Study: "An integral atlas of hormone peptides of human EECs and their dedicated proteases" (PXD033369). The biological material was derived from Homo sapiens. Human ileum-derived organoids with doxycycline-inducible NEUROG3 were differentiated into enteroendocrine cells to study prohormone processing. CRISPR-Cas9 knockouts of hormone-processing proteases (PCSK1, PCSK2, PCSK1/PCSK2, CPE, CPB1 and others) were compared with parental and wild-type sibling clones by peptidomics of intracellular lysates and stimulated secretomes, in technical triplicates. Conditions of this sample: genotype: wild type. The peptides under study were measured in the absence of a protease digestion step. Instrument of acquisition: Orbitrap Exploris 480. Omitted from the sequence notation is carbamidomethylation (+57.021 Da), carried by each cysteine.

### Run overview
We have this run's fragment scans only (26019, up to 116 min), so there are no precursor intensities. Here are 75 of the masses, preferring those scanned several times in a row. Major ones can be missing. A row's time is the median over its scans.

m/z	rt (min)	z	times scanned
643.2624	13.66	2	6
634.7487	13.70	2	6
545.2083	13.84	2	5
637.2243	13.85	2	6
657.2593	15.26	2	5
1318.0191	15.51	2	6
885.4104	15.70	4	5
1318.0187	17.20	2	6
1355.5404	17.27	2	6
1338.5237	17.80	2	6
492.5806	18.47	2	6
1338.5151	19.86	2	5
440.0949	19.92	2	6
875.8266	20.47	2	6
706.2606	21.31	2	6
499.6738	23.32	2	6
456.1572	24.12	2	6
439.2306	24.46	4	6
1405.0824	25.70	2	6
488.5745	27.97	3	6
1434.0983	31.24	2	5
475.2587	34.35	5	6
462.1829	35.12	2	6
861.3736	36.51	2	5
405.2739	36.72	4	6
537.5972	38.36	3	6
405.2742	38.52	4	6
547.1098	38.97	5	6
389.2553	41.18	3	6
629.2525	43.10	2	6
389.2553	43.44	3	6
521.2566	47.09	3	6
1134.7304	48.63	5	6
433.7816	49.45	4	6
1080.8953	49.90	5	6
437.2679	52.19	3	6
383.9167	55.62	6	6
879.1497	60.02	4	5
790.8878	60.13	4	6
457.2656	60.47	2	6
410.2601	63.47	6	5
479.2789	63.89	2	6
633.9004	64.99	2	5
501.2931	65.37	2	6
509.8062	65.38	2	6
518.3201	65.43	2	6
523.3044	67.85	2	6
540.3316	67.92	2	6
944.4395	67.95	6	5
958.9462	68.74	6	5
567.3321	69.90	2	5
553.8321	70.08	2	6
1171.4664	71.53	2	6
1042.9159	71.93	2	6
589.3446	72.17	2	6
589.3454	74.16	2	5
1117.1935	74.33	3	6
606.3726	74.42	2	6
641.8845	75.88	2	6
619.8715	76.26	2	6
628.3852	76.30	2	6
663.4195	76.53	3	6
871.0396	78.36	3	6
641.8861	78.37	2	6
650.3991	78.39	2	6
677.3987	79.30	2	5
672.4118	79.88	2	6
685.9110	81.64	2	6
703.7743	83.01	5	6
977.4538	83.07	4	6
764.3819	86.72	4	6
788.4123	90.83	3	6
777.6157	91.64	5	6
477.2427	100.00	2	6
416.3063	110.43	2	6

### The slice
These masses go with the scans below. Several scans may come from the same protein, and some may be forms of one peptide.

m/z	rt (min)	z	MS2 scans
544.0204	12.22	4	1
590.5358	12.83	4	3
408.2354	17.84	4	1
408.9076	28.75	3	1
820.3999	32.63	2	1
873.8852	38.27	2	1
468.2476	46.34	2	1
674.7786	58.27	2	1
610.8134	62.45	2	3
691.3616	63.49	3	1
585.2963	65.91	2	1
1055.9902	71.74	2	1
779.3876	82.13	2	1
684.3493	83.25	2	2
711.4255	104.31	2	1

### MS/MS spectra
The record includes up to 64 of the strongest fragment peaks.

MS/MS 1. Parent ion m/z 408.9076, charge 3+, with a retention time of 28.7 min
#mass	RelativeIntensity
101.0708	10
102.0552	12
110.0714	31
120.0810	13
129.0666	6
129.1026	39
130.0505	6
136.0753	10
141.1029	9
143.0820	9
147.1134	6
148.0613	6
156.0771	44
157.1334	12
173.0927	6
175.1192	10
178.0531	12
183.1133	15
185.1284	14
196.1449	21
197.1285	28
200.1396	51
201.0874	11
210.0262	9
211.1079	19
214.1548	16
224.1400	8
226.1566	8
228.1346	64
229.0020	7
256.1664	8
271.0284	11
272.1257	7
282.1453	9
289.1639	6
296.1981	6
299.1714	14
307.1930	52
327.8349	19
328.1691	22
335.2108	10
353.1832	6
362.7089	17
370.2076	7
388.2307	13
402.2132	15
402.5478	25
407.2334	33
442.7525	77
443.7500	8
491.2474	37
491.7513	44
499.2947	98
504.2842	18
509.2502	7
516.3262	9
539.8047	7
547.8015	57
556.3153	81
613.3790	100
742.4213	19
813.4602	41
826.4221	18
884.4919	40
Fragment annotation: 175.12 -> y1, 289.16 -> y2, 388.23 -> y3, 516.33 -> y4, 613.38 -> y5, 307.19 -> y5 2+, 742.42 -> y6, 813.46 -> y7, 407.23 -> y7 2+, 884.49 -> y8, 442.75 -> y8 2+, 499.29 -> y9 2+, 556.32 -> y10 2+, 228.13 -> b2, 362.71 -> y6-H2O 2+, 547.80 -> y10-NH3 2+, 211.11 -> b2-NH3, 200.14 -> a2, 143.08 -> int(AA), 157.13 -> int(LA-CO), 173.09 -> int(AE-CO), 185.13 -> int(LA), 201.09 -> int(AE), 226.16 -> int(PK), 256.17 -> int(LAA), 272.13 -> int(AAE), 299.17 -> int(NLA), 370.21 -> int(NLAA), 102.06 -> imm(E)
Assignment: INLAAEPKVNR
Match confidence: 99%
Lower-ranked matches: n/a
Source protein: Heterogeneous nuclear ribonucleoproteins C1/C2 (HNRNPC, P07910) (or a close relative)

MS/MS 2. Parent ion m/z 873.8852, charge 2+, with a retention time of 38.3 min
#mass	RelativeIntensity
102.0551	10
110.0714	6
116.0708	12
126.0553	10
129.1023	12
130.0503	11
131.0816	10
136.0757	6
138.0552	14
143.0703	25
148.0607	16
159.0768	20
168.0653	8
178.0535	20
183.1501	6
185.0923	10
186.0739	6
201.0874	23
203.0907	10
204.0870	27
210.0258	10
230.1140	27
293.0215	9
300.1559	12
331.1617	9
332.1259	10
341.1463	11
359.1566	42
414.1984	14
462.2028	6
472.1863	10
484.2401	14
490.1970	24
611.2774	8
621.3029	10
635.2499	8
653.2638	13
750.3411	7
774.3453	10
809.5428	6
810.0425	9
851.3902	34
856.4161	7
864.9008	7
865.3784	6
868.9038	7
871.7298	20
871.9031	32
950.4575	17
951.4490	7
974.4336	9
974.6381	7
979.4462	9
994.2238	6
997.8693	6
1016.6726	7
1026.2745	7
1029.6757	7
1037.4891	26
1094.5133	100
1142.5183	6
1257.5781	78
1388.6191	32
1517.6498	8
Fragment annotation: 116.07 -> y1, 300.16 -> y3, 484.24 -> y5, 621.30 -> y6, 750.34 -> y7, 851.39 -> y8, 950.46 -> y9, 1037.49 -> y10, 1094.51 -> y11, 1257.58 -> y12, 1388.62 -> y13, 1517.65 -> y14, 159.08 -> b2, 230.11 -> b3, 359.16 -> b4, 490.20 -> b5, 653.26 -> b6, 185.09 -> y2-H2O, 341.15 -> b4-H2O, 472.19 -> b5-H2O, 635.25 -> b6-H2O, 131.08 -> a2, 331.16 -> a4, 462.20 -> a5, 865.38 -> prec-NH3 2+, 201.09 -> int(AE), 332.13 -> int(AEM), 102.06 -> imm(E), 110.07 -> imm(H), 136.08 -> imm(Y)
Assignment: SAAEMYGSVTEHPSPSP
Match confidence: 99%
Lower-ranked matches: n/a
Source protein: Heterogeneous nuclear ribonucleoproteins C1/C2 (HNRNPC, P07910)

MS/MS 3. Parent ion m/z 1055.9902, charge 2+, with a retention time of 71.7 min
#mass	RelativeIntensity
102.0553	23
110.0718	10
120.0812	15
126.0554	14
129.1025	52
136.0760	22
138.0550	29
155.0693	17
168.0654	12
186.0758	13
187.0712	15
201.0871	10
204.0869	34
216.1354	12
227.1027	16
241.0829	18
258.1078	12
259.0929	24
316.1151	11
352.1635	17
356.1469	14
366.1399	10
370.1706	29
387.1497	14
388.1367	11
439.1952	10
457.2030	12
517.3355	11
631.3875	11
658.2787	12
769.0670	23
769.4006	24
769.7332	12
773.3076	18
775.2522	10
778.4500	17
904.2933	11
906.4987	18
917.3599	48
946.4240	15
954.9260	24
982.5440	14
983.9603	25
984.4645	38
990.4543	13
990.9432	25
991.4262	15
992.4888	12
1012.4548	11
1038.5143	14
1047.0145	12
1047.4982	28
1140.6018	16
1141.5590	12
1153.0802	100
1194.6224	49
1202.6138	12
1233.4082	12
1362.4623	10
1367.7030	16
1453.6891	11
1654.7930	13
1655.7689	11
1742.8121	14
Fragment annotation: 517.34 -> y5, 631.39 -> y6, 778.45 -> y7, 982.54 -> y9, 1194.62 -> y11, 1453.69 -> y14, 1654.79 -> y17, 983.96 -> y21 2+, 1012.45 -> y22 2+, 370.17 -> b5, 457.20 -> b6, 658.28 -> b9, 917.36 -> b12, 954.93 -> b21 2+, 990.45 -> b22 2+, 352.16 -> b5-H2O, 439.20 -> b6-H2O, 946.42 -> b21-NH3 2+, 120.08 -> imm(F), 984.46 -> y21 2+ M+1
Assignment: SGPGASGGSSGDPDGFFNSKVAL
Match confidence: 99%
Lower-ranked matches: n/a
Source protein: Ephrin-B1 (EFNB1, P98172)

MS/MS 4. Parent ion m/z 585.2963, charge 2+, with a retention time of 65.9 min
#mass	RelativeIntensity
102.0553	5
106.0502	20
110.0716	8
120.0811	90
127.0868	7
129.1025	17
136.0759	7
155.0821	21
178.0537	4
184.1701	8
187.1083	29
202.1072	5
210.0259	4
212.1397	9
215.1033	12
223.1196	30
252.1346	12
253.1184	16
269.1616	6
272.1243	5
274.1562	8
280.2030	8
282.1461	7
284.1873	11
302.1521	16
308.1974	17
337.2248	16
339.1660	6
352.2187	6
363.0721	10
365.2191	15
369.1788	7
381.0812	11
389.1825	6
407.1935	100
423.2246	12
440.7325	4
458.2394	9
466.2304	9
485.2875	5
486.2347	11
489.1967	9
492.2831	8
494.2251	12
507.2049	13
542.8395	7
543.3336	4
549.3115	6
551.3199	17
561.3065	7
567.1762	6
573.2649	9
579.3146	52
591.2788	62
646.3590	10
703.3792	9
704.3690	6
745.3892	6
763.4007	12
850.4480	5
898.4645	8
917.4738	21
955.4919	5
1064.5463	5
Fragment annotation: 106.05 -> y1, 253.12 -> y2, 407.19 -> y4, 494.23 -> y5, 591.28 -> y6, 704.37 -> y7, 898.46 -> y9, 955.49 -> y10, 215.10 -> b2, 272.12 -> b3, 369.18 -> b4, 466.23 -> b5, 579.31 -> b6, 763.40 -> b8, 917.47 -> b10, 1064.55 -> b11, 389.18 -> y4-H2O, 573.26 -> y6-H2O, 561.31 -> b6-H2O, 745.39 -> b8-H2O, 187.11 -> a2, 551.32 -> a6, 127.09 -> int(GP-CO), 155.08 -> int(GP), 252.13 -> int(GPP), 282.15 -> int(PSP), 302.15 -> int(PGF), 308.20 -> int(PPI), 339.17 -> int(PSPG), 365.22 -> int(GPPI), 486.23 -> int(PSPGF), 492.28 -> int(PPIPS), 120.08 -> imm(F)
Assignment: DVGPPIPSPGFS
Match confidence: 99%
Lower-ranked matches: n/a
Source protein: Olfactomedin-4 (OLFM4, Q6UX06)

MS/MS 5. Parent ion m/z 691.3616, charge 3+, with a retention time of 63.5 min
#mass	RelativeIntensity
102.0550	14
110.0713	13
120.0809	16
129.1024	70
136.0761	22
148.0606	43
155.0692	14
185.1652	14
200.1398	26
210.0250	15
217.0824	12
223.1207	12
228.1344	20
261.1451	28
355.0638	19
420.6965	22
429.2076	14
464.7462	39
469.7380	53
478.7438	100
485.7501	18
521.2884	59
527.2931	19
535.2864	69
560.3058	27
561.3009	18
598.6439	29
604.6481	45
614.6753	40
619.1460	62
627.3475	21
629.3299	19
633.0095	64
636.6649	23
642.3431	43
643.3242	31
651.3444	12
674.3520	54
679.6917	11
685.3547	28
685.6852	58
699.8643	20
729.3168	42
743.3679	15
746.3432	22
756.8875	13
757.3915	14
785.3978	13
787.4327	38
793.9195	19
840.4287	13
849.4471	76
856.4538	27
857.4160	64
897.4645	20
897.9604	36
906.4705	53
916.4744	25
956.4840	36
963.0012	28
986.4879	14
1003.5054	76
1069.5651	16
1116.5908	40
Fragment annotation: 148.06 -> y1, 261.15 -> y2, 560.31 -> y5, 674.35 -> y6, 787.43 -> y7, 916.47 -> y8, 1003.51 -> y9, 1116.59 -> y10, 614.68 -> y16 3+, 729.32 -> b6, 857.42 -> b7, 429.21 -> b7 2+, 956.48 -> b8, 478.74 -> b8 2+, 1069.57 -> b9, 535.29 -> b9 2+, 643.32 -> b11 2+, 699.86 -> b12 2+, 756.89 -> b13 2+, 785.40 -> b14 2+, 849.45 -> b15 2+, 906.47 -> b16 2+, 963.00 -> b17 2+, 986.49 -> y9-NH3, 420.70 -> b7-NH3 2+, 469.74 -> b8-H2O 2+, 897.46 -> b16-H2O 2+, 897.96 -> b16-NH3 2+, 685.35 -> prec-H2O 3+, 685.69 -> prec-NH3 3+, 200.14 -> int(LN-CO), 217.08 -> int(SE), 228.13 -> int(LN), 102.06 -> imm(E), 757.39 -> b13 2+ M+1
Assignment: DDDRLNKVISELNGKNIE
Match confidence: 99%
Lower-ranked matches: n/a
Source protein: Large ribosomal subunit protein P2 (RPLP2, P05387)

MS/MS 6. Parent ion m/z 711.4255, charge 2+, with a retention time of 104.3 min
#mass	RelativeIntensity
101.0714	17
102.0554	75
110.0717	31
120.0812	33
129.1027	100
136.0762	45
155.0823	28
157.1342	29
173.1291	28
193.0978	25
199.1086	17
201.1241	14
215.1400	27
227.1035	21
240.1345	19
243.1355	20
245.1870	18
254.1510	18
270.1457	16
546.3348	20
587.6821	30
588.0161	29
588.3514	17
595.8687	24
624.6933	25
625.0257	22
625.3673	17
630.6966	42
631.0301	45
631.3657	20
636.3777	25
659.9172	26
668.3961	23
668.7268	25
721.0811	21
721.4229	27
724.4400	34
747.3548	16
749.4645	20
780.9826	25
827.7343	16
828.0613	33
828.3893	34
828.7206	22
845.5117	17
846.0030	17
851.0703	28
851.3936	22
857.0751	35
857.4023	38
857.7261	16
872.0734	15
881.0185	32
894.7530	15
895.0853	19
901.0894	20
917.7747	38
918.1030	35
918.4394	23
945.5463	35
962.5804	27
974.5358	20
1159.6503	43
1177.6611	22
Fragment annotation: 245.19 -> y2, 155.08 -> b2, 254.15 -> b3, 636.38 -> b7, 749.46 -> b8, 962.58 -> b11, 1177.66 -> b14, 1159.65 -> b14-H2O
Assignment: GPVPTAIIGGVAGSIL
Match confidence: 90%
Lower-ranked matches: n/a
Source protein: Nectin-1 (NECTIN1, Q15223)

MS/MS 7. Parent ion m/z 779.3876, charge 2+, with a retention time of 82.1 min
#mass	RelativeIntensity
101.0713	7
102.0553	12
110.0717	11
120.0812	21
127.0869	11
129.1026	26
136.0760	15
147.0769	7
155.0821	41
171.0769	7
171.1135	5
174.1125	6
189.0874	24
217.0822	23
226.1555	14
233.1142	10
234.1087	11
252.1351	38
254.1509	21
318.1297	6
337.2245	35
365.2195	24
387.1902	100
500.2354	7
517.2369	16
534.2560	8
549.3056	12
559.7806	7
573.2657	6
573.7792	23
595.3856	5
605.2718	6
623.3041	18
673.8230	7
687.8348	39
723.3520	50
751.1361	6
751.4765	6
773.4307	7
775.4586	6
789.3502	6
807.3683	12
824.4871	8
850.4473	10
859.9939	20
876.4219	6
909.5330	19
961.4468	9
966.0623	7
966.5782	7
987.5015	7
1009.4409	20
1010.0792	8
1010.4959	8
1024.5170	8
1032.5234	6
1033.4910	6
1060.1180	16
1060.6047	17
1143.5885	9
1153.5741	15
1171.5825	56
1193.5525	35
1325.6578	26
Fragment annotation: 233.11 -> y2, 387.19 -> y4, 534.26 -> y5, 1193.55 -> y12, 155.08 -> b2, 252.14 -> b3, 365.22 -> b4, 549.31 -> b6, 850.45 -> b9, 1024.52 -> b11, 1171.58 -> b12, 1325.66 -> b14, 1153.57 -> b12-H2O, 127.09 -> a2, 337.22 -> a4, 1143.59 -> a12, 254.15 -> int(PGV), 573.27 -> int(PSPGFS), 120.08 -> imm(F)
Assignment: GPPIPSPGFSSFPGVD
Match confidence: 99%
Lower-ranked matches: n/a
Source protein: Olfactomedin-4 (OLFM4, Q6UX06)

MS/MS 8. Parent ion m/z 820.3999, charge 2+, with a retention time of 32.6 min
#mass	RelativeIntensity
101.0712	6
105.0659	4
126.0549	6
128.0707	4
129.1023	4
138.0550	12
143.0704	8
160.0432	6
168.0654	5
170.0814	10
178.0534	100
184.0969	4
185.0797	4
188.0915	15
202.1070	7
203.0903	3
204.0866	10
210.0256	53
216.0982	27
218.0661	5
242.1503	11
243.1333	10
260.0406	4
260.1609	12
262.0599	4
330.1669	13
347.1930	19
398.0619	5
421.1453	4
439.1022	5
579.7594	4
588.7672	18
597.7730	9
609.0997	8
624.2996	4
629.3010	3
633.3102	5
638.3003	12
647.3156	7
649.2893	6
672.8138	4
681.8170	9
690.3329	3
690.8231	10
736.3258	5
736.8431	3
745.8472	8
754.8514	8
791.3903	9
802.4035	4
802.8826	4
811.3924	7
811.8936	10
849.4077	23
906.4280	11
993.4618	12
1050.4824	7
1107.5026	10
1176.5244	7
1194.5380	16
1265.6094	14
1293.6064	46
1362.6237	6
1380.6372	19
Fragment annotation: 260.16 -> y2, 347.19 -> y3, 791.39 -> y9, 649.29 -> b7, 736.33 -> b8, 849.41 -> b9, 906.43 -> b10, 993.46 -> b11, 1050.48 -> b12, 1107.50 -> b13, 1194.54 -> b14, 597.77 -> b14 2+, 1293.61 -> b15, 1380.64 -> b16, 690.82 -> b16 2+, 754.85 -> b17 2+, 242.15 -> y2-H2O, 243.13 -> y2-NH3, 330.17 -> y3-NH3, 1176.52 -> b14-H2O, 588.77 -> b14-H2O 2+, 638.30 -> b15-H2O 2+, 1362.62 -> b16-H2O, 681.82 -> b16-H2O 2+, 745.85 -> b17-H2O 2+, 1265.61 -> a15, 811.39 -> prec-H2O 2+, 811.89 -> prec-NH3 2+, 216.10 -> int(SQ), 101.07 -> imm(Q)
Assignment: SGSSSSRSLGSGGSVSQL
Match confidence: 99%
Lower-ranked matches: n/a
Source protein: Olfactomedin-4 (OLFM4, Q6UX06)

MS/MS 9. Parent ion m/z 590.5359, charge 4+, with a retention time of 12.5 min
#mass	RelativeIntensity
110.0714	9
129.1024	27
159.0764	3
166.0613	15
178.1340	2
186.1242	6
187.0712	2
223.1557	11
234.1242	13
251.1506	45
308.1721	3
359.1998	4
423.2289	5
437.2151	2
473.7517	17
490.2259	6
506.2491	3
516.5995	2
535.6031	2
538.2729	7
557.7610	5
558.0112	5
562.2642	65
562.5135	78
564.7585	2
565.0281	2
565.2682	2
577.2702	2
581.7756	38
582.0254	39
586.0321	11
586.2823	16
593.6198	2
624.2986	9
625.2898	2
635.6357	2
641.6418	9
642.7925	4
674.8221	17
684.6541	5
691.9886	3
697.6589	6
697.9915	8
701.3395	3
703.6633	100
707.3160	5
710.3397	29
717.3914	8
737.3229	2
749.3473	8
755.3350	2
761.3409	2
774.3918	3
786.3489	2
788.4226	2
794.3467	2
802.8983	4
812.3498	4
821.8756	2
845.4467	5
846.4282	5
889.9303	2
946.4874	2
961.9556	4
Fragment annotation: 490.23 -> y4, 717.39 -> y6, 359.20 -> y6 2+, 788.42 -> y7, 845.45 -> y8, 423.23 -> y8 2+, 946.49 -> y9, 473.75 -> y9 2+, 538.27 -> y10 2+, 624.30 -> y12 2+, 674.82 -> y13 2+, 710.34 -> y14 2+, 774.39 -> y15 2+, 516.60 -> y15 3+, 802.90 -> y16 2+, 535.60 -> y16 3+, 889.93 -> y18 2+, 593.62 -> y18 3+, 961.96 -> y20 2+, 641.64 -> y20 3+, 684.65 -> y21 3+, 703.66 -> y22 3+, 749.35 -> y23 3+, 562.26 -> y23 4+, 251.15 -> b2, 308.17 -> b3, 437.22 -> b4, 755.34 -> b8, 812.35 -> b9, 506.25 -> b11 2+, 642.79 -> b14 2+, 707.32 -> b15 2+, 786.35 -> b17 2+, 821.88 -> b18 2+, 187.07 -> y2-H2O, 701.34 -> y14-H2O 2+, 737.32 -> b8-H2O, 794.35 -> b9-H2O, 223.16 -> a2, 586.03 -> prec-H2O 4+, 586.28 -> prec-NH3 4+, 159.08 -> int(TG), 186.12 -> int(GK), 110.07 -> imm(H), 562.51 -> y23 4+ M+1
Assignment: LHGEGSSSGKATGDETGAKVERAD
Match confidence: 99%
Lower-ranked matches: n/a
Source protein: Small ribosomal subunit protein eS1 (RPS3A, P61247)

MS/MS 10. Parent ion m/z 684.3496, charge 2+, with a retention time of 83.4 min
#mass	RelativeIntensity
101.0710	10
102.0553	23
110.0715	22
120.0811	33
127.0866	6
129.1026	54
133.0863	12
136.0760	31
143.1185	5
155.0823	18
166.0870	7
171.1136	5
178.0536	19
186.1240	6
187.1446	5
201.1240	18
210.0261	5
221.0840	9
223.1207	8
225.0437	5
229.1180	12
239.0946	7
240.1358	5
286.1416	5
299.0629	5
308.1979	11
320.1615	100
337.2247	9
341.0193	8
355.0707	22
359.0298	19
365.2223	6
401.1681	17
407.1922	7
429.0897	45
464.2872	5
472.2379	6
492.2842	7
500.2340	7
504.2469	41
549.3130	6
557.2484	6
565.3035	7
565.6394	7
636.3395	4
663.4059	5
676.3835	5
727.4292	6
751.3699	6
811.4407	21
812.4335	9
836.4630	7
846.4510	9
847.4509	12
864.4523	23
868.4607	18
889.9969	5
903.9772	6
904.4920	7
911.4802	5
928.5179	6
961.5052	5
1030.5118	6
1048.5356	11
Fragment annotation: 166.09 -> y1, 320.16 -> y3, 407.19 -> y4, 504.25 -> y5, 811.44 -> y8, 868.46 -> y9, 229.12 -> b2, 286.14 -> b3, 401.17 -> b4, 500.23 -> b5, 751.37 -> b8, 864.45 -> b9, 961.51 -> b10, 1048.54 -> b11, 846.45 -> b9-H2O, 1030.51 -> b11-H2O, 201.12 -> a2, 127.09 -> int(GP-CO), 143.12 -> int(LG-CO), 155.08 -> int(GP), 171.11 -> int(LG), 308.20 -> int(PPI), 365.22 -> int(GPPI), 492.28 -> int(PPIPS), 120.08 -> imm(F)
Assignment: DLGDVGPPIPSPGF
Match confidence: 99%
Lower-ranked matches: n/a
Source protein: Olfactomedin-4 (OLFM4, Q6UX06)

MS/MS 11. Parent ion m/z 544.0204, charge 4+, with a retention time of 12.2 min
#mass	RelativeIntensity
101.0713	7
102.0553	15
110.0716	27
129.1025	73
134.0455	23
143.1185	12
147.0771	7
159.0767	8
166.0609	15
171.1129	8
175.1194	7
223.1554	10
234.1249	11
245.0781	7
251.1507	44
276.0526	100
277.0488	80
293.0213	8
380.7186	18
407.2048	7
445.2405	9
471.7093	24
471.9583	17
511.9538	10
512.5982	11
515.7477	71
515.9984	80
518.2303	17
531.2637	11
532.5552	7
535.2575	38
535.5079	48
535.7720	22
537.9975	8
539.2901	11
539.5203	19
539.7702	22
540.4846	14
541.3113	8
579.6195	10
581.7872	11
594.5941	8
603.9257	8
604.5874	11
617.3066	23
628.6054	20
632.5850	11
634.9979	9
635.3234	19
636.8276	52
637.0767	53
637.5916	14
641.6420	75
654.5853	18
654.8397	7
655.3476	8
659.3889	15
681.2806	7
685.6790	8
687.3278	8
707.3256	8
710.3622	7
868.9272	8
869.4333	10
Relative to scan 9, the neutral mass is about 186.06 Da lighter. Shared peaks include that scan's b2 and b15 2+. Moved by the same mass, divided by the ion's charge: scan 9's y8 to 659.39 (y6 here), y9 2+ to 380.72 (y7 2+ here), y10 2+ to 445.24 (y8 2+ here), y12 2+ to 531.26 (y10 2+ here), y13 2+ to 581.79 (y11 2+ here).
Fragment annotation: 175.12 -> y1, 659.39 -> y6, 380.72 -> y7 2+, 445.24 -> y8 2+, 531.26 -> y10 2+, 581.79 -> y11 2+, 617.31 -> y12 2+, 868.93 -> y18 2+, 579.62 -> y18 3+, 641.64 -> y20 3+, 687.33 -> y21 3+, 515.75 -> y21 4+, 251.15 -> b2, 707.33 -> b15 2+, 223.16 -> a2, 539.52 -> prec-H2O 4+, 102.06 -> imm(E), 110.07 -> imm(H), 516.00 -> y21 4+ M+1, 539.77 -> prec-H2O 4+ M+1, 869.43 -> y18 2+ M+1
Assignment: LHGEGSSSGKATGDETGAKVER
Match confidence: 90%
Lower-ranked matches: n/a
Source protein: Small ribosomal subunit protein eS1 (RPS3A, P61247)

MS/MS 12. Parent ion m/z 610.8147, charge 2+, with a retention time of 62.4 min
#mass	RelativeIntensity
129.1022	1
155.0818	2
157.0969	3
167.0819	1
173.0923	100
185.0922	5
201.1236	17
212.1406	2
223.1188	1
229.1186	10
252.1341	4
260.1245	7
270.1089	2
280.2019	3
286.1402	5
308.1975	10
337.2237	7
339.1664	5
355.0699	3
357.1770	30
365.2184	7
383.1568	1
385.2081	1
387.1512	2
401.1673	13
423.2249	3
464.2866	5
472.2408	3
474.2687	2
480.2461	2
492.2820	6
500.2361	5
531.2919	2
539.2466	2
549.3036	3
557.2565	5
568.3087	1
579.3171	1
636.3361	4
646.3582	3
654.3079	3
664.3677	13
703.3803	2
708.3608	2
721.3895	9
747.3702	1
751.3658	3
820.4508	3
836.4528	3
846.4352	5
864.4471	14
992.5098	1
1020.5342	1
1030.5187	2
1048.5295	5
Relative to scan 10, this peptide measures about 147.07 Da lighter. Shared peaks include scan 10's b2, b3, b4, b5, b8, b9 and b11. Moved by the same mass: scan 10's y3 to 173.09 (y2 here), y4 to 260.12 (y3 here), y5 to 357.18 (y4 here), y8 to 664.37 (y7 here), y9 to 721.39 (y8 here).
Fragment annotation: 173.09 -> y2, 260.12 -> y3, 357.18 -> y4, 664.37 -> y7, 721.39 -> y8, 820.45 -> y9, 992.51 -> y11, 229.12 -> b2, 286.14 -> b3, 401.17 -> b4, 500.24 -> b5, 557.26 -> b6, 654.31 -> b7, 751.37 -> b8, 864.45 -> b9, 1048.53 -> b11, 155.08 -> y2-H2O, 339.17 -> y4-H2O, 549.30 -> y6-H2O, 646.36 -> y7-H2O, 703.38 -> y8-H2O, 383.16 -> b4-H2O, 539.25 -> b6-H2O, 846.44 -> b9-H2O, 1030.52 -> b11-H2O, 201.12 -> a2, 472.24 -> a5, 836.45 -> a9, 1020.53 -> a11, 129.10 -> int(VG-CO), 157.10 -> int(VG), 167.08 -> int(PS-H2O), 185.09 -> int(PS), 252.13 -> int(GPP), 308.20 -> int(PPI), 365.22 -> int(GPPI), 385.21 -> int(LGDV), 492.28 -> int(PPIPS)
Assignment: DLGDVGPPIPSPG
Match confidence: 99%
Lower-ranked matches: n/a
Source protein: Olfactomedin-4 (OLFM4, Q6UX06)

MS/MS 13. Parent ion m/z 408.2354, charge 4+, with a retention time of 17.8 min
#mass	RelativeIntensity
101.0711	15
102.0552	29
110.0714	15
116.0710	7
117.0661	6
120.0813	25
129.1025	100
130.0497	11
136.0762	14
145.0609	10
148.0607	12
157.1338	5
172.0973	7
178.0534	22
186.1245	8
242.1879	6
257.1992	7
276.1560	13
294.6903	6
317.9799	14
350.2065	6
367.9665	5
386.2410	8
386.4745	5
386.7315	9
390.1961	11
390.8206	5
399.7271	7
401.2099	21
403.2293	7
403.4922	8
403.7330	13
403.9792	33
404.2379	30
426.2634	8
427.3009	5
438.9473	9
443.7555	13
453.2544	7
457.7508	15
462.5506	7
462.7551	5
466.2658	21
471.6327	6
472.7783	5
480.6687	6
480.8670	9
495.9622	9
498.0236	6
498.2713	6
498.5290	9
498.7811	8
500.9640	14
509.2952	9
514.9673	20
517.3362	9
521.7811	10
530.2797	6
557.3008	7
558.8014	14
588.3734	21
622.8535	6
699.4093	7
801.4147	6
Fragment annotation: 148.06 -> y1, 276.16 -> y2, 517.34 -> y4, 588.37 -> y5, 294.69 -> y5 2+, 472.78 -> y8 2+, 558.80 -> y10 2+, 622.85 -> y11 2+, 495.96 -> y13 3+, 514.97 -> y14 3+, 145.06 -> b2, 386.24 -> b4, 801.41 -> b8, 401.21 -> b8 2+, 457.75 -> b9 2+, 521.78 -> b10 2+, 557.30 -> b11 2+, 130.05 -> y1-H2O, 699.41 -> y6-NH3, 350.21 -> y6-NH3 2+, 117.07 -> a2, 403.73 -> prec-H2O 4+, 403.98 -> prec-NH3 4+, 427.30 -> int(GKLK), 101.07 -> imm(Q), 102.06 -> imm(E)
Assignment: SGKLKGDDLQAIKKE
Match confidence: 99%
Lower-ranked matches: n/a
Source protein: Heterogeneous nuclear ribonucleoproteins C1/C2 (HNRNPC, P07910)

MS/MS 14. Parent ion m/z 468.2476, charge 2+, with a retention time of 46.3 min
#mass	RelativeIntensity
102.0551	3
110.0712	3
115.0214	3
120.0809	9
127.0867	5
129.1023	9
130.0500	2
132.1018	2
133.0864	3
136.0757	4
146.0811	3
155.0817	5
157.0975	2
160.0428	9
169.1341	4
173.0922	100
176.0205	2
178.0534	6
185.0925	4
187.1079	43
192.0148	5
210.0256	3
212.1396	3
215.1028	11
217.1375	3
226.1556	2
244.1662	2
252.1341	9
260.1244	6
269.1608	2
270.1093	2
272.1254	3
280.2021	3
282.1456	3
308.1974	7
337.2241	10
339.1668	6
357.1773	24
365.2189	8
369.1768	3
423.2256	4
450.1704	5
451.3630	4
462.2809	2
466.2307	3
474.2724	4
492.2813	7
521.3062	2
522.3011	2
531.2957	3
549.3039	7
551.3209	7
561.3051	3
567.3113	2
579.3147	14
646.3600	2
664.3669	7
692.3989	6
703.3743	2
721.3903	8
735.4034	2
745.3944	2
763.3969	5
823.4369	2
Compared with scan 4, this peptide measures about 234.10 Da lighter. Recurring here: scan 4's b2, b3, b4, b5, b6 and b8. Moved by the same mass: scan 4's y4 to 173.09 (y2 here), y5 to 260.12 (y3 here), y6 to 357.18 (y4 here), y9 to 664.37 (y7 here), y10 to 721.39 (y8 here).
Fragment annotation: 173.09 -> y2, 260.12 -> y3, 357.18 -> y4, 567.31 -> y6, 664.37 -> y7, 721.39 -> y8, 215.10 -> b2, 272.13 -> b3, 369.18 -> b4, 466.23 -> b5, 579.31 -> b6, 763.40 -> b8, 155.08 -> y2-H2O, 339.17 -> y4-H2O, 549.30 -> y6-H2O, 646.36 -> y7-H2O, 703.37 -> y8-H2O, 561.31 -> b6-H2O, 745.39 -> b8-H2O, 187.11 -> a2, 551.32 -> a6, 735.40 -> a8, 129.10 -> int(VG-CO), 157.10 -> int(VG), 185.09 -> int(PS), 252.13 -> int(GPP), 282.15 -> int(PSP), 308.20 -> int(PPI), 365.22 -> int(GPPI), 492.28 -> int(PPIPS)
Assignment: DVGPPIPSPG
Match confidence: 99%
Lower-ranked matches: n/a
Source protein: Olfactomedin-4 (OLFM4, Q6UX06)

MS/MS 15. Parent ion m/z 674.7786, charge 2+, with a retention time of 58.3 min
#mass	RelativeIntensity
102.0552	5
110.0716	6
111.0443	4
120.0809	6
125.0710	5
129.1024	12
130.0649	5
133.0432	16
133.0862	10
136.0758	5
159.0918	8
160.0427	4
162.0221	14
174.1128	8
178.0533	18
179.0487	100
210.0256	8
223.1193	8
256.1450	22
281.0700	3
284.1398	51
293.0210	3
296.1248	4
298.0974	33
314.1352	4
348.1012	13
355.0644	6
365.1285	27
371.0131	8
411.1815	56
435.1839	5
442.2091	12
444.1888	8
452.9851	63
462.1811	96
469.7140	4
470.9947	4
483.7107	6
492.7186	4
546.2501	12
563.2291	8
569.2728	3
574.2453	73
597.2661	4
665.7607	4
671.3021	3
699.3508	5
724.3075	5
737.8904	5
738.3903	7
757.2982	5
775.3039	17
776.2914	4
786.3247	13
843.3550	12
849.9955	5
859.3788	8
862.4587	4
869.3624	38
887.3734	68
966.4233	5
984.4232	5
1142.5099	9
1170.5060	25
Fragment annotation: 179.05 -> y1, 365.13 -> y2, 462.18 -> y3, 563.23 -> y4, 775.30 -> y6, 298.10 -> b2, 411.18 -> b3, 574.25 -> b4, 671.30 -> b5, 786.32 -> b6, 887.37 -> b7, 444.19 -> b7 2+, 984.42 -> b8, 492.72 -> b8 2+, 1170.51 -> b9, 757.30 -> y6-H2O, 869.36 -> b7-H2O, 435.18 -> b7-H2O 2+, 966.42 -> b8-H2O, 483.71 -> b8-H2O 2+, 133.04 -> a1, 546.25 -> a4, 859.38 -> a7, 1142.51 -> a9, 256.15 -> int(PW-CO), 284.14 -> int(PW), 296.12 -> int(PDT-H2O), 314.14 -> int(PDT), 597.27 -> int(PDTPW), 110.07 -> imm(H), 136.08 -> imm(Y), 159.09 -> imm(W)
Assignment: CHLYPDTPWC
Match confidence: 99%
Lower-ranked matches: n/a
Source protein: Beta-1,3-N-acetylglucosaminyltransferase lunatic fringe (LFNG, Q8NES3)

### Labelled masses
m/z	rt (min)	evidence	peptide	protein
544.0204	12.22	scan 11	LHGEGSSSGKATGDETGAKVER	RPS3A
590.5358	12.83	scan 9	LHGEGSSSGKATGDETGAKVERAD	RPS3A
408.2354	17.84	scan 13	SGKLKGDDLQAIKKE	HNRNPC
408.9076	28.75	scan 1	INLAAEPKVNR	HNRNPC (or a close relative)
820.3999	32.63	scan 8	SGSSSSRSLGSGGSVSQL	OLFM4
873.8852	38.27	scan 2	SAAEMYGSVTEHPSPSP	HNRNPC
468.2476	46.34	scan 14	DVGPPIPSPG	OLFM4
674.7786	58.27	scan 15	CHLYPDTPWC	LFNG
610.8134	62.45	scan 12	DLGDVGPPIPSPG	OLFM4
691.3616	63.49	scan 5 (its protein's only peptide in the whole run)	DDDRLNKVISELNGKNIE	RPLP2 (rests on one peptide)
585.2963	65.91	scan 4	DVGPPIPSPGFS	OLFM4
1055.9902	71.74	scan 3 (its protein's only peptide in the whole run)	SGPGASGGSSGDPDGFFNSKVAL	EFNB1 (rests on one peptide)
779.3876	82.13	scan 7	GPPIPSPGFSSFPGVD	OLFM4
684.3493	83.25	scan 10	DLGDVGPPIPSPGF	OLFM4
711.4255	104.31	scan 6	GPVPTAIIGGVAGSIL	NECTIN1

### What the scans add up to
- Scans 1, 2 and 13: 3 peptides of Heterogeneous nuclear ribonucleoproteins C1/C2 (HNRNPC, P07910). These scans cover residues 82-92, 100-116 and 185-199 of its 306 residues. 1 of the peptides could also come from a close relative.
- Scans 4, 7, 8, 10, 12 and 14: 6 peptides of Olfactomedin-4 (OLFM4, Q6UX06). These scans cover residues 21-41 and 52-69 of its 510 residues.
- Scans 9 and 11: 2 peptides of Small ribosomal subunit protein eS1 (RPS3A, P61247). These scans cover residues 231-254 of its 264 residues.